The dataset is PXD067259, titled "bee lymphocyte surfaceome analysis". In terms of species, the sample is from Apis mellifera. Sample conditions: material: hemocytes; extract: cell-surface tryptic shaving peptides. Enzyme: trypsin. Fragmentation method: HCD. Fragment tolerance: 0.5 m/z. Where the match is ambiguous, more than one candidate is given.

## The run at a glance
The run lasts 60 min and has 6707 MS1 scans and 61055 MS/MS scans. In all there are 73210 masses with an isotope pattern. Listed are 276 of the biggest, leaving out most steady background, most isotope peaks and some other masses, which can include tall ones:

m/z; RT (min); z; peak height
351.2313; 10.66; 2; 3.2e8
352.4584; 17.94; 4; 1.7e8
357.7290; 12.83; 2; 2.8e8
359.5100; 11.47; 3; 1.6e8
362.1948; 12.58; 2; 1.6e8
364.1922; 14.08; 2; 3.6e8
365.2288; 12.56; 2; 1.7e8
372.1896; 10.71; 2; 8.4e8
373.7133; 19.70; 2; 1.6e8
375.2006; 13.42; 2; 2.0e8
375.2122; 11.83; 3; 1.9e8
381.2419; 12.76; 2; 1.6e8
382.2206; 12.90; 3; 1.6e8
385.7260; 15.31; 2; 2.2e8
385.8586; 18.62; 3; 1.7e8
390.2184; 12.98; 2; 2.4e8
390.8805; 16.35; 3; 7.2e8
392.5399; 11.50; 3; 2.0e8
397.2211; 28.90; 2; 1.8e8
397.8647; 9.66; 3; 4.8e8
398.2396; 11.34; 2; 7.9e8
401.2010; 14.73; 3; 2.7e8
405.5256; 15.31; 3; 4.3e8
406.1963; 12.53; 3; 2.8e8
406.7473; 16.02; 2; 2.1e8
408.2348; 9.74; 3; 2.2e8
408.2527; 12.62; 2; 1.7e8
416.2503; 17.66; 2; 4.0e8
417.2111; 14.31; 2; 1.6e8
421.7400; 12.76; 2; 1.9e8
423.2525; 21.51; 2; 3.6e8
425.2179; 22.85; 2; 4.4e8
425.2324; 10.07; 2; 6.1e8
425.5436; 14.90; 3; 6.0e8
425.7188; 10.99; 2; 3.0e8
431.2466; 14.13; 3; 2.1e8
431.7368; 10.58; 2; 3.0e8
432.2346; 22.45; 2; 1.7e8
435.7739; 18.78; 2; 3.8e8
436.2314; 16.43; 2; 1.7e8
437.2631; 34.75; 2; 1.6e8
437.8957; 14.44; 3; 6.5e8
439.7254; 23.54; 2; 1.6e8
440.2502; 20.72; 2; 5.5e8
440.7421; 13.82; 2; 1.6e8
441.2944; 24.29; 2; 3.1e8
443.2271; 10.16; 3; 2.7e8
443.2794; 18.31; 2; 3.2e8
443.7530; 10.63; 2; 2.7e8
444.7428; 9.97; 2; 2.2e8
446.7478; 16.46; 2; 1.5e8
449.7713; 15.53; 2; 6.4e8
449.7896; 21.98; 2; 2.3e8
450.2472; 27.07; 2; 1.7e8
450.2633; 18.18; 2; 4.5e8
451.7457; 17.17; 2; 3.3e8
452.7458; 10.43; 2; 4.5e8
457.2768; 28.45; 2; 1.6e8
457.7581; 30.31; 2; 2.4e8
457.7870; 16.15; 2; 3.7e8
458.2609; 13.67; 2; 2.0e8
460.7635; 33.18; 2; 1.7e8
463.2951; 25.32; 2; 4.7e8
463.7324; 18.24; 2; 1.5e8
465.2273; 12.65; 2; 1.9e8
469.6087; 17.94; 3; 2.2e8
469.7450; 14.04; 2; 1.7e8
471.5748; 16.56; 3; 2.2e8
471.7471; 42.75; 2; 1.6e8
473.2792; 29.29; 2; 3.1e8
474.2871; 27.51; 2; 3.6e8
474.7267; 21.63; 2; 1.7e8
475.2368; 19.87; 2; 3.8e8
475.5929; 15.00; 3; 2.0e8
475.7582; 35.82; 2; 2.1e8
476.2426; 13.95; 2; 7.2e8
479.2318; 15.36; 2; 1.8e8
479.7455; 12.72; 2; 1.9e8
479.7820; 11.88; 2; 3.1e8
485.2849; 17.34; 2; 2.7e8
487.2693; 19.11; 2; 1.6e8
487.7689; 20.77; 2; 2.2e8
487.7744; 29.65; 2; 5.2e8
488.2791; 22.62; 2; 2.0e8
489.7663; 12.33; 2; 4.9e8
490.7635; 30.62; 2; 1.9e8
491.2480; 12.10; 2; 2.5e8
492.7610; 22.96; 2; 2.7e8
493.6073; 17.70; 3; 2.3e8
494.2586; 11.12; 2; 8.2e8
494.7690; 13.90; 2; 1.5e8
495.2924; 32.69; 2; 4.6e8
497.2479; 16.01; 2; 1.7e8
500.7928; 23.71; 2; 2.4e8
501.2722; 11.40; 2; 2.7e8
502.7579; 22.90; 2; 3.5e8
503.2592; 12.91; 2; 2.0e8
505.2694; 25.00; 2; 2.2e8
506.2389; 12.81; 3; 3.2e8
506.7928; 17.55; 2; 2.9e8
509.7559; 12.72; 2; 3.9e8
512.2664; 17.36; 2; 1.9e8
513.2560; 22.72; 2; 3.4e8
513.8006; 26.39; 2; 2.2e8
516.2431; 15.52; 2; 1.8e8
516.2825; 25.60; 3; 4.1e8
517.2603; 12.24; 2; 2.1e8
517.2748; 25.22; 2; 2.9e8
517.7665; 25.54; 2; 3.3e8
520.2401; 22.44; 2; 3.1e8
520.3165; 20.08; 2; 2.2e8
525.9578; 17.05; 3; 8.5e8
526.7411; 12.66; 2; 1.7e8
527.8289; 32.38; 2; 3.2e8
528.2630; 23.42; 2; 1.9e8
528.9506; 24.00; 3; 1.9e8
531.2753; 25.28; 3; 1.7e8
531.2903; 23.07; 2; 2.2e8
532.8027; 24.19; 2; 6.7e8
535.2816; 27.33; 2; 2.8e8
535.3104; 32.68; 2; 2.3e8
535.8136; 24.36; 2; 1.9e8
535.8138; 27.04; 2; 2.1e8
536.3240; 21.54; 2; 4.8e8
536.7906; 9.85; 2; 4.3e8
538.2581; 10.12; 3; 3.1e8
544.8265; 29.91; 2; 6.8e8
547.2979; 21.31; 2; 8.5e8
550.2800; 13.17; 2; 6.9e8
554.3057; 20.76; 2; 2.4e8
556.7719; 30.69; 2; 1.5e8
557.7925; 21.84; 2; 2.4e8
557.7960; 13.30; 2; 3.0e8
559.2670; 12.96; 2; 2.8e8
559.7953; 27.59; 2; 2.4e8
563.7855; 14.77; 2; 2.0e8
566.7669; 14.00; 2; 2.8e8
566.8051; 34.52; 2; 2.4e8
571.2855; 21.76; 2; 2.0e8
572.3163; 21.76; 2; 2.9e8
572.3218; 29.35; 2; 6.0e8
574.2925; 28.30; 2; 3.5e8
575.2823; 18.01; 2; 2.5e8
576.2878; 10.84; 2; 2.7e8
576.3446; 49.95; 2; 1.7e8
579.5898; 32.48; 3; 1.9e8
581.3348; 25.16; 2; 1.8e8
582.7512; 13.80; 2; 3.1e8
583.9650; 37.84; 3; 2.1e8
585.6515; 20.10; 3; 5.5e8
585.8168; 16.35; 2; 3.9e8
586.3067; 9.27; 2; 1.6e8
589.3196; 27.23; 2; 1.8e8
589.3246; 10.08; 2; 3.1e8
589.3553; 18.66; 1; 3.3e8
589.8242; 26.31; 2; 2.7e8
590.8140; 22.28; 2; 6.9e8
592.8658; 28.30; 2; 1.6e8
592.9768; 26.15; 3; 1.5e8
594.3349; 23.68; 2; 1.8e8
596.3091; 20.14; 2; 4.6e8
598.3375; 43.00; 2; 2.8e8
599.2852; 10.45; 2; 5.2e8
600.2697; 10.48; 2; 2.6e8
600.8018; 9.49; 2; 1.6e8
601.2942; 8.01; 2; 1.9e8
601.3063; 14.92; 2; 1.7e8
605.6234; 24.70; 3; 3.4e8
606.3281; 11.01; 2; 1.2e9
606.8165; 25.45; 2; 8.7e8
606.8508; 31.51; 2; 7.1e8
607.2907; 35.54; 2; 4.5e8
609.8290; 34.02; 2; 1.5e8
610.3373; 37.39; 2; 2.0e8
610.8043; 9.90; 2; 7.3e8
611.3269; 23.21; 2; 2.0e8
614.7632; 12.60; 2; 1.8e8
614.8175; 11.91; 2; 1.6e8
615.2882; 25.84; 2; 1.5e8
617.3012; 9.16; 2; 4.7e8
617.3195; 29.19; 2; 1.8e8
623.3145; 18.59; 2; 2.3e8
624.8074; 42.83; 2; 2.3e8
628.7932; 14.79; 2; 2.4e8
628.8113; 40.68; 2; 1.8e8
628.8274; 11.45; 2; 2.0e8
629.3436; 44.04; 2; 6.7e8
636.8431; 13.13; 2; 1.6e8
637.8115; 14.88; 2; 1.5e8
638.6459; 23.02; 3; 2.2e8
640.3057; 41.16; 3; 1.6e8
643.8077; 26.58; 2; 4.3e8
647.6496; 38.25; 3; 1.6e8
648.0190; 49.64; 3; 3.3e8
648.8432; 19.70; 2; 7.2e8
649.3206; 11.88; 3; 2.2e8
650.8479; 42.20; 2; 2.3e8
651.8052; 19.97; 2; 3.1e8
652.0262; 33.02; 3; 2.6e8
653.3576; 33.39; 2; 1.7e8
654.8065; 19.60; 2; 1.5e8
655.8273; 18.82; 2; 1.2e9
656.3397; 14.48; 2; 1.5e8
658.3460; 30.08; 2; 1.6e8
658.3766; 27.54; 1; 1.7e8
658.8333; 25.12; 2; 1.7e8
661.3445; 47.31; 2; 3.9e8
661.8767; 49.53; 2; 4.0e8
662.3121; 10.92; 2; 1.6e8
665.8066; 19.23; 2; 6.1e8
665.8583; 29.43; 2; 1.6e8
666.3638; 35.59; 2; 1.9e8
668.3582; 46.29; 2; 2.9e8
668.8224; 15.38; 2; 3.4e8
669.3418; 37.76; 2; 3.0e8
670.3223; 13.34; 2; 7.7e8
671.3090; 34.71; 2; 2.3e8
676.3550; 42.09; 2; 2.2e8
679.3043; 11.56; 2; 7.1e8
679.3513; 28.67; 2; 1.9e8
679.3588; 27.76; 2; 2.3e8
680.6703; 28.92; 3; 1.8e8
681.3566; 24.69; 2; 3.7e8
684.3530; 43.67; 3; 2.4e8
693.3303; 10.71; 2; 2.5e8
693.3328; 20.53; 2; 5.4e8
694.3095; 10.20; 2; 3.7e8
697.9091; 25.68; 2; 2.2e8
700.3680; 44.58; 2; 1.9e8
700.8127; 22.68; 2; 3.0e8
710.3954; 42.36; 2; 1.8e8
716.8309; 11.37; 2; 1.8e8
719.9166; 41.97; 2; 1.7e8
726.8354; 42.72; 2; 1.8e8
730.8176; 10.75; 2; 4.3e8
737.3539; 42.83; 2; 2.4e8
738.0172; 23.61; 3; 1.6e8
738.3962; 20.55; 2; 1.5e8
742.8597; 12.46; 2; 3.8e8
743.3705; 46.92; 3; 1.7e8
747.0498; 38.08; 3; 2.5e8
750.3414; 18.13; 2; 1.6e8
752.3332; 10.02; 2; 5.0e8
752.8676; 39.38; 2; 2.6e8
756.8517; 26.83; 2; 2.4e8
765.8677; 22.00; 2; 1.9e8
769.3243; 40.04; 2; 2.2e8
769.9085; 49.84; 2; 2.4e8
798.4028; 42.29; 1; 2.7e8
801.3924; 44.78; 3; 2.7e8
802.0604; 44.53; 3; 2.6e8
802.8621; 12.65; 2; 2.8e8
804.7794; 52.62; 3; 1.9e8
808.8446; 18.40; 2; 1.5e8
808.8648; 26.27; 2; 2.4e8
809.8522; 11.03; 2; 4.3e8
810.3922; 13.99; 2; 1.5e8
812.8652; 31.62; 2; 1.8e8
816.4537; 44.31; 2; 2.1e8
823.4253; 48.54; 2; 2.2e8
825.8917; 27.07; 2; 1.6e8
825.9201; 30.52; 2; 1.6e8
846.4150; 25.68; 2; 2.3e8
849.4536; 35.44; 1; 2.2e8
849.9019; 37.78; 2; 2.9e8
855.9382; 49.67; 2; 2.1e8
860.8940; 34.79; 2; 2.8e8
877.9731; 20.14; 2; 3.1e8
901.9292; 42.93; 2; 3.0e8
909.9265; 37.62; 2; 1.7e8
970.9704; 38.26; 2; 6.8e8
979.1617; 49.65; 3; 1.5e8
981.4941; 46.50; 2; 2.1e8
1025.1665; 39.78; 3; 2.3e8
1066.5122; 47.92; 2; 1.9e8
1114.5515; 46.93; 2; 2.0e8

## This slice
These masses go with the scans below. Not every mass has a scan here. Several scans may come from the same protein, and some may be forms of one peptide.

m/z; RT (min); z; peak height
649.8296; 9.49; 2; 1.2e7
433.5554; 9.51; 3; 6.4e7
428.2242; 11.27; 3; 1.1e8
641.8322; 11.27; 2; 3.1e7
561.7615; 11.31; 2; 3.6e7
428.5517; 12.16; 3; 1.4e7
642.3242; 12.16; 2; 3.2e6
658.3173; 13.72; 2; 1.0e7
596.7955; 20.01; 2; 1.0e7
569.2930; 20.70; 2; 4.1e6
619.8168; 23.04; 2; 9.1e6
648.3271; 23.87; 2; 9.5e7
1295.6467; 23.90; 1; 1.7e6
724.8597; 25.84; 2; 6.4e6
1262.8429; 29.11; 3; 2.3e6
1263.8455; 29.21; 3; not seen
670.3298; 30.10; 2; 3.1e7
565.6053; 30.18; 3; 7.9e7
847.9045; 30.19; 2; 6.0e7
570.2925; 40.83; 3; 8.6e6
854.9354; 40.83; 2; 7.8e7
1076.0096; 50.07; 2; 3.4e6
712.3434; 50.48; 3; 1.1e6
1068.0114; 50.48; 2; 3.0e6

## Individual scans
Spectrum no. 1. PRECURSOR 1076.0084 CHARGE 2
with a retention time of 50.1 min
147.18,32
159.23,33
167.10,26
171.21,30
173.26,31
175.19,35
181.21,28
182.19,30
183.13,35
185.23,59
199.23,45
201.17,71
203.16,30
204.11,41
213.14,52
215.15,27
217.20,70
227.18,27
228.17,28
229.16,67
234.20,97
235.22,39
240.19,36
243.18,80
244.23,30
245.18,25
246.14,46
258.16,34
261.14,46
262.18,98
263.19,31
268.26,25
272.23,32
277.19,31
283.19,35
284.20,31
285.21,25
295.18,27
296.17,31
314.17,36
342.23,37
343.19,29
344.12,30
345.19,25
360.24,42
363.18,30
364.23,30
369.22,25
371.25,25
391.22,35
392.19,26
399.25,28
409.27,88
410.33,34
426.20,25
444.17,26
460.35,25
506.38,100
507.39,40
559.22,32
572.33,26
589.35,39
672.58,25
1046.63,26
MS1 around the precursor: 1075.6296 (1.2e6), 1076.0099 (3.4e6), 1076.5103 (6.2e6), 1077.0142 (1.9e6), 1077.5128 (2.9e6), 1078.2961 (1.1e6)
Proposed peptides:
1) NFFSQFGTIVEVEM(+15.99)PFDK | 0.45
2) EKNTVTNNEEKENMEVNK picked at isotope +1 | 0.10
3) anything else | 0.45
Protein: RNA-binding protein squid isoform X1 (LOC408936, A0A7M7R4Y7), if the peptide is right
Annotation (first sequence):
mz,ion
147.18,y1
506.38,y4
234.20,a2
262.18,y2 or b2
409.27,y3 or b3
507.39,y4 M+1

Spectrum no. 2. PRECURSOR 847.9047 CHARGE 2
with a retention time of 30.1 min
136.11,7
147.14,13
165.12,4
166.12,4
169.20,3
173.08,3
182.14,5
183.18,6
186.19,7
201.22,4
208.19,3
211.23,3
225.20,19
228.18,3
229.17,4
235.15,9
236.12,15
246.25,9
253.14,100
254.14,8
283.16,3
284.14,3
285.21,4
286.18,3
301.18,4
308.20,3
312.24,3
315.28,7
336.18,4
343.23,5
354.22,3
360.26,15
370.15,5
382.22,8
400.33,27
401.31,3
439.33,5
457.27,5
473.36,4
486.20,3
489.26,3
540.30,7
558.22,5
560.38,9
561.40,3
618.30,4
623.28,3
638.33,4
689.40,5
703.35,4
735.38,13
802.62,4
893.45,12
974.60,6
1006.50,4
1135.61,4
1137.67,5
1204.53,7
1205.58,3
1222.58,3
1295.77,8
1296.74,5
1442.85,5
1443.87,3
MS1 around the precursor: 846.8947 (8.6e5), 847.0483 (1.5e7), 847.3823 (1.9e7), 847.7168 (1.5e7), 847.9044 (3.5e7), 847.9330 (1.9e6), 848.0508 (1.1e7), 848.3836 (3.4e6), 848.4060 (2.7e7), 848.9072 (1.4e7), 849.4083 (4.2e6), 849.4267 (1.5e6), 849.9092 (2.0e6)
Proposed peptides:
1) DHFGTYGDIESINVK | 0.99
Protein: RNA-binding protein squid isoform X1 (LOC408936, A0A7M7R4Y7)
Annotation:
mz,ion
147.14,y1
246.25,y2
360.26,y3
473.36,y4
560.38,y5
689.40,y6
802.62,y7
974.60,y9
1137.67,y10
1295.77,y12
1442.85,y13
253.14,b2
400.33,b3
457.27,b4
558.22,b5
893.45,b8
1006.50,b9
1135.61,b10
1222.58,b11
229.17,y2-NH3
343.23,y3-NH3
235.15,b2-H2O
236.12,b2-NH3
382.22,b3-H2O
439.33,b4-H2O
540.30,b5-H2O
703.35,b6-H2O
1204.53,b11-H2O
225.20,a2
136.11,Imm-Y
401.31,b3 M+1
561.40,y5 M+1
1205.58,b11-H2O M+1
1296.74,y12 M+1
1443.87,y13 M+1

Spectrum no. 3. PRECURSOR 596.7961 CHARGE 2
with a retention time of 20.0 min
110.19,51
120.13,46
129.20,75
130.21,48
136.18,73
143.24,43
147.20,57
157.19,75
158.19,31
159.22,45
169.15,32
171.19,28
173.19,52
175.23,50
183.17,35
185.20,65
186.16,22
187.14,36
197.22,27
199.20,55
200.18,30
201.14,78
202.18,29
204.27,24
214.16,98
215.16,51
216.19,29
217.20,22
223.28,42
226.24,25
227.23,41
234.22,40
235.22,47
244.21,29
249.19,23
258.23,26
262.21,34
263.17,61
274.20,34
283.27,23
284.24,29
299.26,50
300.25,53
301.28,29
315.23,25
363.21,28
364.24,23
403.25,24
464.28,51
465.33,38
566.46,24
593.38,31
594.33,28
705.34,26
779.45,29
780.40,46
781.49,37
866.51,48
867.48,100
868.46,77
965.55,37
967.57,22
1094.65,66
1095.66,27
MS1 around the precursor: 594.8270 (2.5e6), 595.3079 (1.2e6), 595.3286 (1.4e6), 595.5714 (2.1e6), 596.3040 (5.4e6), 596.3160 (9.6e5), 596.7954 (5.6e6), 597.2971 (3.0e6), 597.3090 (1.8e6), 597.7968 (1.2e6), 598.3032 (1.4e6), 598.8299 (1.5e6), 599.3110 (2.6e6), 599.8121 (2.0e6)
Proposed peptides:
1) VGGLSWETTDK | 0.99
Protein: RNA-binding protein squid isoform X1 (LOC408936, A0A7M7R4Y7)
Annotation:
mz,ion
147.20,y1
262.21,y2
363.21,y3
464.28,y4
593.38,y5
779.45,y6
866.51,y7
157.19,b2
214.16,b3
244.21,y2-H2O
129.20,a2
159.22,Imm-W

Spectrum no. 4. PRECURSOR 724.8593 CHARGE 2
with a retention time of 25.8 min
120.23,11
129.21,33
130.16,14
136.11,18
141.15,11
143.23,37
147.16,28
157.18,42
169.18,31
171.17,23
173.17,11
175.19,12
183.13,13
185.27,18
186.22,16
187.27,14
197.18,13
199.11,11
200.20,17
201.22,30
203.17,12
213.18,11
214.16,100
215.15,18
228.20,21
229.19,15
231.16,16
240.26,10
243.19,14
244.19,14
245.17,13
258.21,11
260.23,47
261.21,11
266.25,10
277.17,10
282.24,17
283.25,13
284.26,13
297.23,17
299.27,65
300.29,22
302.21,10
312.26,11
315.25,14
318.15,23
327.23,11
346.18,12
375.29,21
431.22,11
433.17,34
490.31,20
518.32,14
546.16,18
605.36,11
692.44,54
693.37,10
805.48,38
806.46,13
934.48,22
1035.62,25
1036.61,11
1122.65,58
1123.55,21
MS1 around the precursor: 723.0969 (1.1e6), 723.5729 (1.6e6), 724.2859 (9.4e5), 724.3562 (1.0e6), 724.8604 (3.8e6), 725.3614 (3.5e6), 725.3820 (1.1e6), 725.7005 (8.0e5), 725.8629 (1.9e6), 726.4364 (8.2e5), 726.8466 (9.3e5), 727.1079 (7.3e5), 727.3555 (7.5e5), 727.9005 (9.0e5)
Proposed peptides:
1) VGGLSTELSDDDIK | 0.99
Protein: RNA-binding protein squid isoform X1 (LOC408936, A0A7M7R4Y7)
Annotation:
mz,ion
147.16,y1
260.23,y2
375.29,y3
490.31,y4
605.36,y5
692.44,y6
805.48,y7
934.48,y8
1035.62,y9
518.32,y9²⁺
1122.65,y10
157.18,b2
214.16,b3
327.23,b4
243.19,y2-NH3
129.21,a2
299.27,a4
693.37,y6 M+1
806.46,y7 M+1
1036.61,y9 M+1
1123.55,y10 M+1

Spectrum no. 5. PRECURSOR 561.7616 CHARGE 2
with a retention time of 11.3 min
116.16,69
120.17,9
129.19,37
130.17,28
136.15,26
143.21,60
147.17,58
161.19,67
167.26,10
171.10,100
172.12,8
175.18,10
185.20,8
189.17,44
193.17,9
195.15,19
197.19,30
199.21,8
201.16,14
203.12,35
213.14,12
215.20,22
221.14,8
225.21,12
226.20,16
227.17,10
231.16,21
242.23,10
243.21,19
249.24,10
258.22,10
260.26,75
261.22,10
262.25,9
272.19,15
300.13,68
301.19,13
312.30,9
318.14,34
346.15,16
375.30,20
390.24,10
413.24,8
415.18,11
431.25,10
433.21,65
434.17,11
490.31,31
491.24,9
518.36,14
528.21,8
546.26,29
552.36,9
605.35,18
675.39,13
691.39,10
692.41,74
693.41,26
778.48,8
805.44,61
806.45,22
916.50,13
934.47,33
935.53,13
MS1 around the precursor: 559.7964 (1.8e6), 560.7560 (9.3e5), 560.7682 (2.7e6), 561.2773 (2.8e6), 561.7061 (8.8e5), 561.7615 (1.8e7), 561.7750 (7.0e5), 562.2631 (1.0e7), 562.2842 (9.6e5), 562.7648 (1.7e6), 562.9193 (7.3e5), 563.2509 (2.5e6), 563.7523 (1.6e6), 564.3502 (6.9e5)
Relative to scan 4, the neutral mass is about 326.20 Da lighter. Recurring here: scan 4's y1, y2, y3, y4, y5, y6, y7 and y8.
Proposed peptides:
1) STELSDDDIK | 0.99
Protein: RNA-binding protein squid isoform X1 (LOC408936, A0A7M7R4Y7)
Annotation:
mz,ion
147.17,y1
260.26,y2
375.30,y3
490.31,y4
605.35,y5
692.41,y6
805.44,y7
934.47,y8
189.17,b2
318.14,b3
431.25,b4
129.19,y1-H2O
242.23,y2-H2O
243.21,y2-NH3
916.50,y8-H2O
171.10,b2-H2O
300.13,b3-H2O
413.24,b4-H2O
161.19,a2
518.36,b5 or y9²⁺
491.24,y4 M+1
693.41,y6 M+1
806.45,y7 M+1
935.53,y8 M+1

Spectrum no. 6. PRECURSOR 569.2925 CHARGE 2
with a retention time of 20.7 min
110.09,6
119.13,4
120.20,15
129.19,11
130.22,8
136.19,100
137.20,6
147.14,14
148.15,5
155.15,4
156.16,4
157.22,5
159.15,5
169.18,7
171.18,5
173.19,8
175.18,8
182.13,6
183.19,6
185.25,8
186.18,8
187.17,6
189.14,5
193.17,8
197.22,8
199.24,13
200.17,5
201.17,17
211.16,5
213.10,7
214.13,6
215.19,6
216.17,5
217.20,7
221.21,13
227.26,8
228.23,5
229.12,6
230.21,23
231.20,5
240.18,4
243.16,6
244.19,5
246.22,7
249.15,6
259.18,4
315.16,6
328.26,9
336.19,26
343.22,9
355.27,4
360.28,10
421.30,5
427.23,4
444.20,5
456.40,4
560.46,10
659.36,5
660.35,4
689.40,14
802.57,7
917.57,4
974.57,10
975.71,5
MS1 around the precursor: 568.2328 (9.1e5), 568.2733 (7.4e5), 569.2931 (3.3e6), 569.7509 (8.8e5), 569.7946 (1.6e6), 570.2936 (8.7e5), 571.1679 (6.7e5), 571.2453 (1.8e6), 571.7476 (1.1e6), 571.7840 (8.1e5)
Relative to scan 2, this peptide measures about 557.22 Da lighter. Shared peaks include that scan's y1, y2, y3, y6, y7 and y9. Shifted by that mass: that scan's b8 to 336.19 (b3 here).
Proposed peptides:
1) YGDIESINVK | 0.99
Protein: RNA-binding protein squid isoform X1 (LOC408936, A0A7M7R4Y7)
Annotation:
mz,ion
147.14,y1
246.22,y2
360.28,y3
689.40,y6
802.57,y7
917.57,y8
974.57,y9
221.21,b2
336.19,b3
129.19,y1-H2O
229.12,y2-NH3
343.22,y3-NH3
456.40,y4-NH3
193.17,a2
421.30,a4
975.71,y9 M+1

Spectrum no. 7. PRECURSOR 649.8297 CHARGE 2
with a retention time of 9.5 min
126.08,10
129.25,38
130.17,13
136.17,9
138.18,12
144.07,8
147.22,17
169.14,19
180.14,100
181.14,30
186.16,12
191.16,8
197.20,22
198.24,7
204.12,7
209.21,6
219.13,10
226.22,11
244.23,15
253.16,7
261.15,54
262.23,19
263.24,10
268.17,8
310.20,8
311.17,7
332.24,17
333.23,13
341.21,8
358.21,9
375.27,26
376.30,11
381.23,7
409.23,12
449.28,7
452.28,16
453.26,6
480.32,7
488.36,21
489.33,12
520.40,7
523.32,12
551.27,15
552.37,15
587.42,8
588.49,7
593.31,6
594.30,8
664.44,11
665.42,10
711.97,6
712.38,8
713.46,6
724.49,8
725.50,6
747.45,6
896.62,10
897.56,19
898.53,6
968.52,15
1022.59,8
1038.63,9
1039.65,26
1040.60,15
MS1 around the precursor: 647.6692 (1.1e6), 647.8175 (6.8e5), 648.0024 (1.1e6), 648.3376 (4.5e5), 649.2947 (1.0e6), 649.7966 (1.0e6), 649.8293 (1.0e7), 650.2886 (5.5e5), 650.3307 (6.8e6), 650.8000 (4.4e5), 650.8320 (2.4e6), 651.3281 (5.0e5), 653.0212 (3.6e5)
Proposed peptides:
1) IM(+15.99)AAGDHVINNK | 0.99
Protein: RNA-binding protein squid isoform X1 (LOC408936, A0A7M7R4Y7)
Annotation:
mz,ion
147.22,y1
375.27,y3
488.36,y4
587.42,y5
724.49,y6
896.62,y8
1038.63,y10
593.31,y11²⁺
332.24,b3
712.38,b7
129.25,y1-H2O
244.23,y2-NH3
358.21,y3-NH3
261.15,b2 or y2

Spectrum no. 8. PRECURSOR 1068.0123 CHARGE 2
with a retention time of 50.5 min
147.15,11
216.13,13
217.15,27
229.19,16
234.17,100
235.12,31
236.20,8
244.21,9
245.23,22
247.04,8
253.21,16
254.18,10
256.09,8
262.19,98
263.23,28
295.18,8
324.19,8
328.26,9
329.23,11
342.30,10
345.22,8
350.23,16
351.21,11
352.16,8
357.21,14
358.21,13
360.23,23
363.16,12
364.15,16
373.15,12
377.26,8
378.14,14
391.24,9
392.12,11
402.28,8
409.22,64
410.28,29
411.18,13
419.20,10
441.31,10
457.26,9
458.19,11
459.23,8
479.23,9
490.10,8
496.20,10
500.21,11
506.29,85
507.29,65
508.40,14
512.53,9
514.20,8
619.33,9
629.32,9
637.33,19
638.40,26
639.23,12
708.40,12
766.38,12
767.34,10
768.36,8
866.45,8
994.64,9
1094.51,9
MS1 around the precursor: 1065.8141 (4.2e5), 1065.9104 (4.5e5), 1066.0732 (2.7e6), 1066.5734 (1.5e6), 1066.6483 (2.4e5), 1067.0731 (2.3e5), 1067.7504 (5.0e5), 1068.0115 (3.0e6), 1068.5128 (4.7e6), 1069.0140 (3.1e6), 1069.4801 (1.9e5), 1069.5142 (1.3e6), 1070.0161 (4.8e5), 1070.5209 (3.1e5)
Proposed peptides:
1) NFFSQFGTIVEVEMPFDK | 0.90
Protein: RNA-binding protein squid isoform X1 (LOC408936, A0A7M7R4Y7)
Annotation:
mz,ion
147.15,y1
506.29,y4
637.33,y5
766.38,y6
496.20,b4
619.33,y5-H2O
479.23,b4-NH3
234.17,a2
244.21,b2-H2O or y2-H2O
262.19,y2 or b2
391.24,b3-H2O or y3-H2O
392.12,b3-NH3 or y3-NH3
409.22,y3 or b3

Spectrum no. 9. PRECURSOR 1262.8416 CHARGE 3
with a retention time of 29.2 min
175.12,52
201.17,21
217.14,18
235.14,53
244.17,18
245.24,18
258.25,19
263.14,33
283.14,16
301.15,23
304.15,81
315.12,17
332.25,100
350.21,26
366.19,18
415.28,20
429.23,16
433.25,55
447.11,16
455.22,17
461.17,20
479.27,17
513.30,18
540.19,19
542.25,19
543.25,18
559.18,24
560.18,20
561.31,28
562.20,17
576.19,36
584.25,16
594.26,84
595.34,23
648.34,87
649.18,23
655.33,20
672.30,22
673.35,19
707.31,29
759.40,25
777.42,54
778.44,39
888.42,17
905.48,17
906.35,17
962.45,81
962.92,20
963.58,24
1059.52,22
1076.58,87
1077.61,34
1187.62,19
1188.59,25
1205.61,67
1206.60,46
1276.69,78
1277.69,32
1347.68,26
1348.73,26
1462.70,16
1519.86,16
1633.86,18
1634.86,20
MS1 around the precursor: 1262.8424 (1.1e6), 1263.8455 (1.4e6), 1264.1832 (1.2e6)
Proposed peptides:
1) DFSEDIADQNFEQNGEAENGGGDAAENGQESQEER | 0.99
Protein: RNA-binding protein squid isoform X1 (LOC408936, A0A7M7R4Y7)
Annotation:
mz,ion
175.12,y1
304.15,y2
433.25,y3
217.14,y3²⁺
561.31,y4
648.34,y5
777.42,y6
905.48,y7
962.45,y8
1076.58,y9
1205.61,y10
1276.69,y11
1347.68,y12
1462.70,y13
1633.86,y16
263.14,b2
350.21,b3
479.27,b4
594.26,b5
707.31,b6
415.28,y3-H2O
759.40,y6-H2O
888.42,y7-NH3
1059.52,y9-NH3
1187.62,y10-H2O
245.24,b2-H2O
332.25,b3-H2O
461.17,b4-H2O
576.19,b5-H2O
235.14,a2
1188.59,y23²⁺ or y10-NH3
595.34,b5 M+1
649.18,y5 M+1
1206.60,y10 M+1
1277.69,y11 M+1
1348.73,y12 M+1
1634.86,y16 M+1

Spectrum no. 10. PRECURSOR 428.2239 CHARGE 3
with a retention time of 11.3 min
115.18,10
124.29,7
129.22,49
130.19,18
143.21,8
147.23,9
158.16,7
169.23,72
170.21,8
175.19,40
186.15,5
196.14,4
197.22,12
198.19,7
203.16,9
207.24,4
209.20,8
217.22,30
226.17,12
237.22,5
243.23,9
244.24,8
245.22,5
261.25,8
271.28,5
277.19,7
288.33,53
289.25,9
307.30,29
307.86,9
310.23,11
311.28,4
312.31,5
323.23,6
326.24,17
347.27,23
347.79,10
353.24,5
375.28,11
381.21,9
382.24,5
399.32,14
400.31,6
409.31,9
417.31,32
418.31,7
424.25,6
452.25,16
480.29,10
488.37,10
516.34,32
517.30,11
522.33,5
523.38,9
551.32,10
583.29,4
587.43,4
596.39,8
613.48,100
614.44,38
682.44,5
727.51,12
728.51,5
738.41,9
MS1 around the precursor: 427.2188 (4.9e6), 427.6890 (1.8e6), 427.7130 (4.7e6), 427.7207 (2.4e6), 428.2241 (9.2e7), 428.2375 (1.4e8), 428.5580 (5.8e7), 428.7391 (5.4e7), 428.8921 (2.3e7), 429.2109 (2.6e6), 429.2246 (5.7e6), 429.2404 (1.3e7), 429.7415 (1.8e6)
Compared with scan 7, the neutral mass is about 15.99 Da lighter. The peaks in common include that scan's y1, y3, y4 and y5.
Proposed peptides:
1) IMAAGDHVINNK | 0.90
Protein: RNA-binding protein squid isoform X1 (LOC408936, A0A7M7R4Y7)
Annotation:
mz,ion
147.23,y1
261.25,y2
375.28,y3
488.37,y4
587.43,y5
129.22,y1-H2O
243.23,y2-H2O
217.22,a2
288.33,a3

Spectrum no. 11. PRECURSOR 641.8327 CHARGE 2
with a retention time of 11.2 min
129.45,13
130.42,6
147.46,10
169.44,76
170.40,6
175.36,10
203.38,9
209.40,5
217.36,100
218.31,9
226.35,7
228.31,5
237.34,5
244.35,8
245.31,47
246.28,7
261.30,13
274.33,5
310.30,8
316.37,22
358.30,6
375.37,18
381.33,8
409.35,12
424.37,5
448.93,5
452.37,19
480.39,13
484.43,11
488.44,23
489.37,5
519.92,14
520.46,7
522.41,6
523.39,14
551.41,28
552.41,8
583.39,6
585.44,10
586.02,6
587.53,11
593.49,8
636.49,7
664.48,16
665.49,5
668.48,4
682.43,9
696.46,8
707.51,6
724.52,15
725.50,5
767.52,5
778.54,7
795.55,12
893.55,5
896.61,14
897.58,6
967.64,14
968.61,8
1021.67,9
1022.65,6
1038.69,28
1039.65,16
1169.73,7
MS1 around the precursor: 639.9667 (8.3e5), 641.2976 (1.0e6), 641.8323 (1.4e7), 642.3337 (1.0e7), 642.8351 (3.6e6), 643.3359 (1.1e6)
The same neutral mass as scan 10, in a different charge state and at about the same time. Shared peaks include that scan's y2, y3, y4 and y5.
Proposed peptides:
1) IMAAGDHVINNK | 0.99
Protein: RNA-binding protein squid isoform X1 (LOC408936, A0A7M7R4Y7)
Annotation:
mz,ion
261.30,y2
375.37,y3
488.44,y4
587.53,y5
724.52,y6
896.61,y8
448.93,y8²⁺
967.64,y9
484.43,y9²⁺
1038.69,y10
519.92,y10²⁺
1169.73,y11
585.44,y11²⁺
245.31,b2
316.37,b3
696.46,b7
795.55,b8
1022.65,b10
244.35,y2-NH3
358.30,y3-NH3
707.51,y6-NH3
1021.67,y10-NH3
778.54,b8-NH3
217.36,a2
668.48,a7
767.52,a8
489.37,y4 M+1
725.50,y6 M+1
897.58,y8 M+1
968.61,y9 M+1
1039.65,y10 M+1

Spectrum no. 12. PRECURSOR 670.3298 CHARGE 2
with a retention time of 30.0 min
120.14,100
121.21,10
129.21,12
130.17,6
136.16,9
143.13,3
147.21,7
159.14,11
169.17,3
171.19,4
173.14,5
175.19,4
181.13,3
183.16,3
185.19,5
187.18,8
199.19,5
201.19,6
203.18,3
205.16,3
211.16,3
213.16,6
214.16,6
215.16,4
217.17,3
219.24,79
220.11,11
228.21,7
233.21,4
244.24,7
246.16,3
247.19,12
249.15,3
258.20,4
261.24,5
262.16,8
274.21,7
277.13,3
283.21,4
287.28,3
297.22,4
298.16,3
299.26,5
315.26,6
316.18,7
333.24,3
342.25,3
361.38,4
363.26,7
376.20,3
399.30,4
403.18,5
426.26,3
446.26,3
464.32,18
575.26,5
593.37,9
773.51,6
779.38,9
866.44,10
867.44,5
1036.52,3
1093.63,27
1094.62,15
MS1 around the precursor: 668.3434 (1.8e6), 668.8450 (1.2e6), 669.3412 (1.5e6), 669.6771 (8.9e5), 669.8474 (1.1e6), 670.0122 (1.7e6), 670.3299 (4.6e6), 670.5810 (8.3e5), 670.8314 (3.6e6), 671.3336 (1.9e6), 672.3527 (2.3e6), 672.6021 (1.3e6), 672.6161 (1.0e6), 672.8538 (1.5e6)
Compared with scan 3, this peptide measures about 147.07 Da heavier. Recurring here: scan 3's y1, y2, y3, y4, y5, y6 and y7. Moved by the same mass: scan 3's b3 to 361.38 (b4 here).
Proposed peptides:
1) FVGGLSWETTDK | 0.99
Protein: RNA-binding protein squid isoform X1 (LOC408936, A0A7M7R4Y7)
Annotation:
mz,ion
147.21,y1
262.16,y2
363.26,y3
464.32,y4
593.37,y5
779.38,y6
866.44,y7
1036.52,y9
1093.63,y10
247.19,b2
361.38,b4
129.21,y1-H2O
244.24,y2-H2O
575.26,y5-H2O
219.24,a2
333.24,a4
159.14,Imm-W
867.44,y7 M+1
1094.62,y10 M+1

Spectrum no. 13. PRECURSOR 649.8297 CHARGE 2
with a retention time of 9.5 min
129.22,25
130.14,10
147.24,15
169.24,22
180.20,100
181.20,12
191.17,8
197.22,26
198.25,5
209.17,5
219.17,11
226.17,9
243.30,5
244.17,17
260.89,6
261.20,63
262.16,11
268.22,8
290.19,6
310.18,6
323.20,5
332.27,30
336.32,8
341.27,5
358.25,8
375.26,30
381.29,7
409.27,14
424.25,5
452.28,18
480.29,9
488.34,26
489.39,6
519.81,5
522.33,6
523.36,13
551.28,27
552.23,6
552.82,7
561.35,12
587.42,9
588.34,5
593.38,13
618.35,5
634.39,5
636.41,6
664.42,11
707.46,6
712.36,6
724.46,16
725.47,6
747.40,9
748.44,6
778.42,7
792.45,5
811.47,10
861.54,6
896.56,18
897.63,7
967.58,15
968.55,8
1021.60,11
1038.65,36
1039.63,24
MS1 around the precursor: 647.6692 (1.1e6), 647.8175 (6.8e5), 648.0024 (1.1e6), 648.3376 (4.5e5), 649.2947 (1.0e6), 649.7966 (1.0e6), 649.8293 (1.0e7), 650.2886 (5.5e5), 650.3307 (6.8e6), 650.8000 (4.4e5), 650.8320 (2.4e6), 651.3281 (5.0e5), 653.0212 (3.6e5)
The same precursor as scan 7 and at about the same time. Recurring here: that scan's y1, y3, y4, y5, y6, y8, y10 and y11²⁺.
Proposed peptides:
1) IM(+15.99)AAGDHVINNK | 0.99
Protein: RNA-binding protein squid isoform X1 (LOC408936, A0A7M7R4Y7)
Annotation:
mz,ion
147.24,y1
375.26,y3
488.34,y4
587.42,y5
724.46,y6
896.56,y8
967.58,y9
1038.65,y10
593.38,y11²⁺
332.27,b3
712.36,b7
811.47,b8
129.22,y1-H2O
358.25,y3-NH3
707.46,y6-NH3
244.17,y2-NH3 or b2-NH3
261.20,y2 or b2
1021.60,b10-NH3 or y10-NH3
489.39,y4 M+1
725.47,y6 M+1
897.63,y8 M+1
968.55,y9 M+1
1039.63,y10 M+1

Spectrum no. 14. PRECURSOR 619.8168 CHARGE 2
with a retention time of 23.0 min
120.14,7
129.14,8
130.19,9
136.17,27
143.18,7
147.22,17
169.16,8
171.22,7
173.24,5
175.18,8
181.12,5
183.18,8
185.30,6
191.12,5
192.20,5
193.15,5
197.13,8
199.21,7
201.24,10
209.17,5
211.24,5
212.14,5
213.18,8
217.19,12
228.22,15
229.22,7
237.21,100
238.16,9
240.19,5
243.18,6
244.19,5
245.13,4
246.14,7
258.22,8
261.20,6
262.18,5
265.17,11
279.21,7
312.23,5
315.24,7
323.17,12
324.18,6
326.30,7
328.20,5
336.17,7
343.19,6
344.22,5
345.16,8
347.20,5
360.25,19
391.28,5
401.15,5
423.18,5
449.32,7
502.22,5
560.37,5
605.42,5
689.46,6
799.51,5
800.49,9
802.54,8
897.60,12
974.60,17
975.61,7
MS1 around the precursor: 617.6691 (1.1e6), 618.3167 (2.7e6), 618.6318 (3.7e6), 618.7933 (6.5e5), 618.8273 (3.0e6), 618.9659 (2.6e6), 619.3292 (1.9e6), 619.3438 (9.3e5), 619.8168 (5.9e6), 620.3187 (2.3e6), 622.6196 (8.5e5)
Compared with scan 6, the neutral mass is about 101.05 Da heavier. The peaks in common include scan 6's y1, y2, y3, y6, y7 and y9.
Proposed peptides:
1) TYGDIESINVK | 0.99
Protein: RNA-binding protein squid isoform X1 (LOC408936, A0A7M7R4Y7)
Annotation:
mz,ion
147.22,y1
246.14,y2
360.25,y3
560.37,y5
689.46,y6
802.54,y7
974.60,y9
265.17,b2
129.14,y1-H2O
130.19,y1-NH3
228.22,y2-H2O
237.21,a2
136.17,Imm-Y

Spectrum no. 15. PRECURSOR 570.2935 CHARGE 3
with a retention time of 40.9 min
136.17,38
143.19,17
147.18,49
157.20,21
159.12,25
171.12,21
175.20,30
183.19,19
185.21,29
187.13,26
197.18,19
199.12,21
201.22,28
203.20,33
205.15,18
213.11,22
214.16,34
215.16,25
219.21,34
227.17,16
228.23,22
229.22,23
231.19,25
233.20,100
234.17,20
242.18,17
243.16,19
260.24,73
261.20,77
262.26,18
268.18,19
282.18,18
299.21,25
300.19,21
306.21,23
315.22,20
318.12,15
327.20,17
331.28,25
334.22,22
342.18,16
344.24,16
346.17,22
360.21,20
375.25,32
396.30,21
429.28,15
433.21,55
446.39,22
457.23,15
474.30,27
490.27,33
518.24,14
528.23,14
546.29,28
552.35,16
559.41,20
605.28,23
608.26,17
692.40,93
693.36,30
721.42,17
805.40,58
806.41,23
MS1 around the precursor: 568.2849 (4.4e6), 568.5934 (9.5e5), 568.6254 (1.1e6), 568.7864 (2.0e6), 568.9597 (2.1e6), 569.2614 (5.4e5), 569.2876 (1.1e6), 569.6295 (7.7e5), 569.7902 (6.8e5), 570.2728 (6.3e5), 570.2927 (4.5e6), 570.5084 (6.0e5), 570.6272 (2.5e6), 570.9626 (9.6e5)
Compared with scan 4, the neutral mass is about 260.15 Da heavier. The peaks in common include that scan's y1, y2, y3, y4, y5, y6, y7 and y9²⁺. Moved by the same mass: that scan's b3 to 474.30 (b5 here).
Proposed peptides:
1) IFVGGLSTELSDDDIK | 0.99
Protein: RNA-binding protein squid isoform X1 (LOC408936, A0A7M7R4Y7)
Annotation:
mz,ion
147.18,y1
260.24,y2
375.25,y3
490.27,y4
605.28,y5
692.40,y6
805.40,y7
518.24,y9²⁺
261.20,b2
360.21,b3
474.30,b5
242.18,y2-H2O
233.20,a2
559.41,a6
243.16,b2-H2O or y2-NH3
693.36,y6 M+1
806.41,y7 M+1

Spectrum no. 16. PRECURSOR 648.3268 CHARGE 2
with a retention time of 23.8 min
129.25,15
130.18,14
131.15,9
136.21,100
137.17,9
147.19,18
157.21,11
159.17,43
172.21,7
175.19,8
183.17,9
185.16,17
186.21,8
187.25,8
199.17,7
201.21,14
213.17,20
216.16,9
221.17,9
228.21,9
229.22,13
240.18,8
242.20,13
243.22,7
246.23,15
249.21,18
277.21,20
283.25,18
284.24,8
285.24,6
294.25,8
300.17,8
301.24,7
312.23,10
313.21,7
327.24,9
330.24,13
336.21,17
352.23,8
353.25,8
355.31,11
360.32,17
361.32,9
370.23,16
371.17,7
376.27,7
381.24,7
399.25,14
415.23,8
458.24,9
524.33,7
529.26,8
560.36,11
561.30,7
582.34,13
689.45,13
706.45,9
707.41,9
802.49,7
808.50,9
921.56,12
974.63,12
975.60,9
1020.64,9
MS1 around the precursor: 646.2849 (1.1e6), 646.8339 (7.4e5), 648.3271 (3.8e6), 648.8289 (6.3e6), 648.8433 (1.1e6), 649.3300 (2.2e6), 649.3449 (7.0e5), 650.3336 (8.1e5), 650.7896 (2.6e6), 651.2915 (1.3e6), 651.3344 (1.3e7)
Against scan 14, this peptide measures about 57.02 Da heavier. Shared peaks include that scan's y1, y2, y3, y5, y6, y7 and y9.
Proposed peptides:
1) GTYGDIESINVK | 0.99
Protein: RNA-binding protein squid isoform X1 (LOC408936, A0A7M7R4Y7)
Annotation:
mz,ion
147.19,y1
246.23,y2
360.32,y3
560.36,y5
689.45,y6
802.49,y7
974.63,y9
159.17,b2
129.25,y1-H2O
228.21,y2-H2O
229.22,y2-NH3
294.25,a3
136.21,Imm-Y
975.60,y9 M+1

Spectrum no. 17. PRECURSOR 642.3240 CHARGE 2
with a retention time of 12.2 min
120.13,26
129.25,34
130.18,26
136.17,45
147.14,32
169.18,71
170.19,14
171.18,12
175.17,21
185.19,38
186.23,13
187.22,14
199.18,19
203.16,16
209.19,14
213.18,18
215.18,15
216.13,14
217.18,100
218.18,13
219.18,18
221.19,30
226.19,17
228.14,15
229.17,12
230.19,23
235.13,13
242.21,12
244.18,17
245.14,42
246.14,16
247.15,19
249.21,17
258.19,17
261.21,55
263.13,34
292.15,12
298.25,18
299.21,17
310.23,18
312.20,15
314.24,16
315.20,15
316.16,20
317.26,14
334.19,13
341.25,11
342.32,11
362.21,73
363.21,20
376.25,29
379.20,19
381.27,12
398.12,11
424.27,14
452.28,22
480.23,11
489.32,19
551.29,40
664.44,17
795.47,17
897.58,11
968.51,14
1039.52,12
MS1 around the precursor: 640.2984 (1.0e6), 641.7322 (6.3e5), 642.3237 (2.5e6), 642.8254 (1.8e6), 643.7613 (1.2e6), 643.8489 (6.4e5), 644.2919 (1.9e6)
Against scan 11, the neutral mass is about 0.98 Da heavier. The peaks in common include that scan's b2, b3, b8 and y2.
Proposed peptides:
1) IMAAGDHVIN(+0.98)NK | 0.90
2) IMAAGDHVINN(+0.98)K | 0.10
Protein: RNA-binding protein squid isoform X1 (LOC408936, A0A7M7R4Y7)
Annotation (first sequence):
mz,ion
147.14,y1
261.21,y2
376.25,y3
489.32,y4
897.58,y8
968.51,y9
1039.52,y10
245.14,b2
316.16,b3
795.47,b8
244.18,y2-NH3
298.25,b3-H2O
217.18,a2

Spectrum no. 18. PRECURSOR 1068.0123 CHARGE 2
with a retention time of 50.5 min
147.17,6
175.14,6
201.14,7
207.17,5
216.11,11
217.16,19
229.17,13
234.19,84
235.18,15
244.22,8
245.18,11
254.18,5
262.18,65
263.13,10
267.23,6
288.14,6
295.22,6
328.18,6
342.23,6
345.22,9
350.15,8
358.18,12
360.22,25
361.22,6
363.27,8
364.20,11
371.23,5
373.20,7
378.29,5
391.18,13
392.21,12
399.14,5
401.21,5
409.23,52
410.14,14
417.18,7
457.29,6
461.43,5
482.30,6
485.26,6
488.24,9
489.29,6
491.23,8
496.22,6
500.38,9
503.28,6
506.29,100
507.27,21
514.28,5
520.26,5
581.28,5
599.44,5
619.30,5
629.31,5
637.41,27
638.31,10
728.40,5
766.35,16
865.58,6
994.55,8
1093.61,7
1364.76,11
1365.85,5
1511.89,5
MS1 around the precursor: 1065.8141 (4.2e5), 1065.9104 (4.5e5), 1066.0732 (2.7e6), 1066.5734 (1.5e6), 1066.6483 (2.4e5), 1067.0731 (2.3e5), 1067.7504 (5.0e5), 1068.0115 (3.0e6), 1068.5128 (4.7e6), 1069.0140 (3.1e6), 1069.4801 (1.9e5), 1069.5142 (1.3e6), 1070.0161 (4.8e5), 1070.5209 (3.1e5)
The same precursor as scan 8 and at about the same time. The peaks in common include scan 8's b4, y1, y4, y5 and y6.
Proposed peptides:
1) NFFSQFGTIVEVEMPFDK | 0.99
Protein: RNA-binding protein squid isoform X1 (LOC408936, A0A7M7R4Y7)
Annotation:
mz,ion
147.17,y1
506.29,y4
637.41,y5
766.35,y6
865.58,y7
994.55,y8
1093.61,y9
1364.76,y12
1511.89,y13
496.22,b4
488.24,y4-H2O
619.30,y5-H2O
391.18,b3-H2O
234.19,a2
245.18,y2-NH3 or b2-NH3
262.18,y2 or b2
409.23,y3 or b3
507.27,y4 M+1
638.31,y5 M+1
1365.85,y12 M+1

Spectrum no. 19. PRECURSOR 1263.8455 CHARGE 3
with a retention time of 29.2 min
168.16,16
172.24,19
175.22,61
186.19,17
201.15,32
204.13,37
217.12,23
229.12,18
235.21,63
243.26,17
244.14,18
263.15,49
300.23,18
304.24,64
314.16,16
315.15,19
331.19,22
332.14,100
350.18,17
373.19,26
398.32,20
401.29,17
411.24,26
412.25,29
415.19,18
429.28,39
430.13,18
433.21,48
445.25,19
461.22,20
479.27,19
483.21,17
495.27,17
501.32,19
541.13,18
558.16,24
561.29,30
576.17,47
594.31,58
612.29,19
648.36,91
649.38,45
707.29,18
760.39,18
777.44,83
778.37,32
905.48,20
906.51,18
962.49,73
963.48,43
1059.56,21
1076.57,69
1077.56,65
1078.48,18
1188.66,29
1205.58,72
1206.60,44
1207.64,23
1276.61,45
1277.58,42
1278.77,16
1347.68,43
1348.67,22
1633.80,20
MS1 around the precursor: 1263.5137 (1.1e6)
Proposed peptides:
1) DFSEDIADQNFEQNGEAENGGGDAAENGQESQEER picked at isotope +3 | 0.90
Protein: RNA-binding protein squid isoform X1 (LOC408936, A0A7M7R4Y7)
Annotation:
mz,ion
175.22,y1
304.24,y2
433.21,y3
217.12,y3²⁺
561.29,y4
648.36,y5
777.44,y6
905.48,y7
962.49,y8
1076.57,y9
1205.58,y10
1276.61,y11
1347.68,y12
1633.80,y16
1188.66,y23²⁺
263.15,b2
350.18,b3
479.27,b4
594.31,b5
707.29,b6
415.19,y3-H2O
332.14,b3-H2O
461.22,b4-H2O
235.21,a2
649.38,y5 M+1
963.48,y8 M+1
1206.60,y10 M+1
1277.58,y11 M+1
1348.67,y12 M+1

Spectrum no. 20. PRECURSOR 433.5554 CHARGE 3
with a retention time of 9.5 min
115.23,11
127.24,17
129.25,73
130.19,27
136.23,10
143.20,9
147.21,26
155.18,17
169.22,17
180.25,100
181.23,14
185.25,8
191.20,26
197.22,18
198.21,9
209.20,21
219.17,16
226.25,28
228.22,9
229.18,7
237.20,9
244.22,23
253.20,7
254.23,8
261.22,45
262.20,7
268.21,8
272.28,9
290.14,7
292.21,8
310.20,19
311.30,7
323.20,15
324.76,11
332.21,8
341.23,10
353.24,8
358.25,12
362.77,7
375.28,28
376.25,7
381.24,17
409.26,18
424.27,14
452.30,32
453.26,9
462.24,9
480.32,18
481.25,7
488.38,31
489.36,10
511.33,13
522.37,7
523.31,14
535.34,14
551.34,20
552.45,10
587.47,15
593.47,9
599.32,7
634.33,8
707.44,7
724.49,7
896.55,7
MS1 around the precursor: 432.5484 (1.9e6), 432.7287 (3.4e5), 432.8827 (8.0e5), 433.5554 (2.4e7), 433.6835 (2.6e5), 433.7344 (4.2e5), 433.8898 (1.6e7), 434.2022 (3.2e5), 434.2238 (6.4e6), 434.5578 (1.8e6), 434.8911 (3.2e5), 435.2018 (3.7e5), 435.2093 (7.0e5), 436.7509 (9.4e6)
The same neutral mass as scan 7, at another charge and at about the same time. Shared peaks include scan 7's b3, y1, y3, y4, y5, y6, y8 and y11²⁺.
Proposed peptides:
1) IM(+15.99)AAGDHVINNK | 0.99
Protein: RNA-binding protein squid isoform X1 (LOC408936, A0A7M7R4Y7)
Annotation:
mz,ion
147.21,y1
375.28,y3
488.38,y4
587.47,y5
724.49,y6
362.77,y6²⁺
896.55,y8
593.47,y11²⁺
332.21,b3
129.25,y1-H2O
358.25,y3-NH3
707.44,y6-NH3
244.22,y2-NH3 or b2-NH3
261.22,y2 or b2
376.25,y3 M+1
489.36,y4 M+1

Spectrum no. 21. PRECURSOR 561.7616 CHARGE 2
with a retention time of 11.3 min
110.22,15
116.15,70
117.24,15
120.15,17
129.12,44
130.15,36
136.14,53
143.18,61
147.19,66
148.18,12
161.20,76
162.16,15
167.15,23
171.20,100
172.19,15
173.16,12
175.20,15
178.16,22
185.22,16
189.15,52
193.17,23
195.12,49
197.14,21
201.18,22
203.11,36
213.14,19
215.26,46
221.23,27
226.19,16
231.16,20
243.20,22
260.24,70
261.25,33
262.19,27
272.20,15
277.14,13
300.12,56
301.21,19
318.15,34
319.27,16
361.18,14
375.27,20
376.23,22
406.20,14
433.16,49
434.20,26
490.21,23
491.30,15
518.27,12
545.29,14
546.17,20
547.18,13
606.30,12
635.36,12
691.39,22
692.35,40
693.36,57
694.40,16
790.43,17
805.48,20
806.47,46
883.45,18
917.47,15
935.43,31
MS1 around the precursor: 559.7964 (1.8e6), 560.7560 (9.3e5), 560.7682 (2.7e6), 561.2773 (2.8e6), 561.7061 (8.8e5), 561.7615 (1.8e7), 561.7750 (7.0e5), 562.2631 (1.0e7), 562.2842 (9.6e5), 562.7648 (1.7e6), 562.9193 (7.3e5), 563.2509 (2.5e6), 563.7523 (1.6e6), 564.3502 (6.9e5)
The same precursor as scan 5 and at about the same time. Shared peaks include scan 5's b2, b3, y1, y2, y3, y4, y6 and y7.
Proposed peptides:
1) STELSDDDIK | 0.99
Protein: RNA-binding protein squid isoform X1 (LOC408936, A0A7M7R4Y7)
Annotation:
mz,ion
147.19,y1
260.24,y2
375.27,y3
490.21,y4
692.35,y6
805.48,y7
189.15,b2
318.15,b3
518.27,b5
129.12,y1-H2O
243.20,y2-NH3
917.47,y8-NH3
171.20,b2-H2O
300.12,b3-H2O
161.20,a2

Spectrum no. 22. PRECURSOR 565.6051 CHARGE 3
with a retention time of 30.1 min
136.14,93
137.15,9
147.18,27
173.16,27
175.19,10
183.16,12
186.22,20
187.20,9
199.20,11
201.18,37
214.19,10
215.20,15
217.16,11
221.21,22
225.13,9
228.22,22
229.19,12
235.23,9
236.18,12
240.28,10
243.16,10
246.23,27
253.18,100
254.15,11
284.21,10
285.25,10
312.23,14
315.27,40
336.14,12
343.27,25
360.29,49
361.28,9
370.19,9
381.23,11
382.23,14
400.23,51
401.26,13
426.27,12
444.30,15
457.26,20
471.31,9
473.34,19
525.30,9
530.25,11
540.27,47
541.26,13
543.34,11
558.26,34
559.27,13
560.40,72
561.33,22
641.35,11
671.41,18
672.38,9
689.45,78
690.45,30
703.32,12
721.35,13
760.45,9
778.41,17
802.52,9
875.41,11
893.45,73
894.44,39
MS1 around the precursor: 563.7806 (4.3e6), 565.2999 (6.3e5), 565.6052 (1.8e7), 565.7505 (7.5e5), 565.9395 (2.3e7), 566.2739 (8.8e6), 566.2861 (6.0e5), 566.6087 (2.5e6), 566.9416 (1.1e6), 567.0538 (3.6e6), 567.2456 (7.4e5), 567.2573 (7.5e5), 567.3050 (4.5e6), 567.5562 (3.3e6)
Same neutral mass as scan 2, at another charge and at about the same time. The peaks in common include that scan's b8, y1, y2, y3, y4, y5, y6 and y7.
Proposed peptides:
1) DHFGTYGDIESINVK | 0.99
Protein: RNA-binding protein squid isoform X1 (LOC408936, A0A7M7R4Y7)
Annotation:
mz,ion
147.18,y1
246.23,y2
360.29,y3
473.34,y4
560.40,y5
689.45,y6
802.52,y7
253.18,b2
400.23,b3
457.26,b4
558.26,b5
721.35,b6
778.41,b7
893.45,b8
228.22,y2-H2O
343.27,y3-NH3
543.34,y5-NH3
671.41,y6-H2O
382.23,b3-H2O
540.27,b5-H2O
703.32,b6-H2O
875.41,b8-H2O
225.13,a2
530.25,a5
136.14,Imm-Y
401.26,b3 M+1
541.26,b5-H2O M+1
559.27,b5 M+1
561.33,y5 M+1
690.45,y6 M+1
894.44,b8 M+1

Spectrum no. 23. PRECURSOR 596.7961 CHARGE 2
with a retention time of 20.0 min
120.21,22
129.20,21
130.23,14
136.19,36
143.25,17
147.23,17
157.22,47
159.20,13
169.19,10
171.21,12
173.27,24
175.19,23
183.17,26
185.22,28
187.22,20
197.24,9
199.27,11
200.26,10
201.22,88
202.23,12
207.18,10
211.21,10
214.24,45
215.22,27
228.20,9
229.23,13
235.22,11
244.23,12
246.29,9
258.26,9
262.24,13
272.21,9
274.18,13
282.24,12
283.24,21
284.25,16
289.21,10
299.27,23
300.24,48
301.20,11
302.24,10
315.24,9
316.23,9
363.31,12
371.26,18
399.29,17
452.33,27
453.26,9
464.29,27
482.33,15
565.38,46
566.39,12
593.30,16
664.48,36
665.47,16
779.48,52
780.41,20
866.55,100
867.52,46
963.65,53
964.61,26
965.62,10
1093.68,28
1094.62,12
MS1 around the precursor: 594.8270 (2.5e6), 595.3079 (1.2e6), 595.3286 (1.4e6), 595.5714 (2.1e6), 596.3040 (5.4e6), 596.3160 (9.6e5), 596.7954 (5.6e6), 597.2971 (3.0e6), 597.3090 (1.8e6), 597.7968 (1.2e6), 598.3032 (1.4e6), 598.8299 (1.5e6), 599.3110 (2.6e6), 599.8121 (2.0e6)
Same precursor as scan 3 and at about the same time. The peaks in common include that scan's b3, y1, y2, y3, y4, y5, y6 and y7.
Proposed peptides:
1) VGGLSWETTDK | 0.99
Protein: RNA-binding protein squid isoform X1 (LOC408936, A0A7M7R4Y7)
Annotation:
mz,ion
147.23,y1
262.24,y2
363.31,y3
464.29,y4
593.30,y5
779.48,y6
866.55,y7
1093.68,y10
157.22,b2
214.24,b3
244.23,y2-H2O
299.27,a4
129.20,a2 or y1-H2O
159.20,Imm-W
780.41,y6 M+1
867.52,y7 M+1
1094.62,y10 M+1

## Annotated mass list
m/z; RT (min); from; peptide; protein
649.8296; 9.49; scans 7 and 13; IM(+15.99)AAGDHVINNK; RNA-binding protein squid isoform X1 (A0A7M7R4Y7)
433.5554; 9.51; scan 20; IM(+15.99)AAGDHVINNK; RNA-binding protein squid isoform X1 (A0A7M7R4Y7)
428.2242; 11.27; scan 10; IMAAGDHVINNK; RNA-binding protein squid isoform X1 (A0A7M7R4Y7)
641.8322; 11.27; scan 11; IMAAGDHVINNK; RNA-binding protein squid isoform X1 (A0A7M7R4Y7)
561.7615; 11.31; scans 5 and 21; STELSDDDIK; RNA-binding protein squid isoform X1 (A0A7M7R4Y7)
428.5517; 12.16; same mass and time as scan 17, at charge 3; IMAAGDHVIN(+0.98)NK (site uncertain); RNA-binding protein squid isoform X1 (A0A7M7R4Y7)
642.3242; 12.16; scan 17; IMAAGDHVIN(+0.98)NK (site uncertain); RNA-binding protein squid isoform X1 (A0A7M7R4Y7)
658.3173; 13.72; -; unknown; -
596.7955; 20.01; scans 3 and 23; VGGLSWETTDK; RNA-binding protein squid isoform X1 (A0A7M7R4Y7)
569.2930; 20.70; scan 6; YGDIESINVK; RNA-binding protein squid isoform X1 (A0A7M7R4Y7)
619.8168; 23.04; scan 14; TYGDIESINVK; RNA-binding protein squid isoform X1 (A0A7M7R4Y7)
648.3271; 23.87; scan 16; GTYGDIESINVK; RNA-binding protein squid isoform X1 (A0A7M7R4Y7)
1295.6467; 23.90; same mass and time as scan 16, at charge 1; GTYGDIESINVK; RNA-binding protein squid isoform X1 (A0A7M7R4Y7)
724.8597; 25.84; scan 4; VGGLSTELSDDDIK; RNA-binding protein squid isoform X1 (A0A7M7R4Y7)
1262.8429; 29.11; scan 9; DFSEDIADQNFEQNGEAENGGGDAAENGQESQEER; RNA-binding protein squid isoform X1 (A0A7M7R4Y7)
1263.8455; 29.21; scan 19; DFSEDIADQNFEQNGEAENGGGDAAENGQESQEER picked at isotope +3; RNA-binding protein squid isoform X1 (A0A7M7R4Y7)
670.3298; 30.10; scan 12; FVGGLSWETTDK; RNA-binding protein squid isoform X1 (A0A7M7R4Y7)
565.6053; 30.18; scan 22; DHFGTYGDIESINVK; RNA-binding protein squid isoform X1 (A0A7M7R4Y7)
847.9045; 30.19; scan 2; DHFGTYGDIESINVK; RNA-binding protein squid isoform X1 (A0A7M7R4Y7)
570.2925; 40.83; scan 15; IFVGGLSTELSDDDIK; RNA-binding protein squid isoform X1 (A0A7M7R4Y7)
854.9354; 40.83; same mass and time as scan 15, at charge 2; IFVGGLSTELSDDDIK; RNA-binding protein squid isoform X1 (A0A7M7R4Y7)
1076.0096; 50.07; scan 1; NFFSQFGTIVEVEM(+15.99)PFDK (only a guess); RNA-binding protein squid isoform X1 (A0A7M7R4Y7), if the peptide is right
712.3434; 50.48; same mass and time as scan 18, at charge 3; NFFSQFGTIVEVEMPFDK; RNA-binding protein squid isoform X1 (A0A7M7R4Y7)
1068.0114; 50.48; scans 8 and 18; NFFSQFGTIVEVEMPFDK; RNA-binding protein squid isoform X1 (A0A7M7R4Y7)

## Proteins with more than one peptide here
- Scans 2, 3, 4, 5, 6, 7, 8, 9, 10, 11, 12, 13, 14, 15, 16, 17, 18, 19, 20, 21, 22 and 23: 12 peptides of RNA-binding protein squid isoform X1 (LOC408936, A0A7M7R4Y7). These scans cover residues 8-42, 57-68, 72-86, 111-122 and 136-169 of its 358 residues. Scan 1 may belong here too.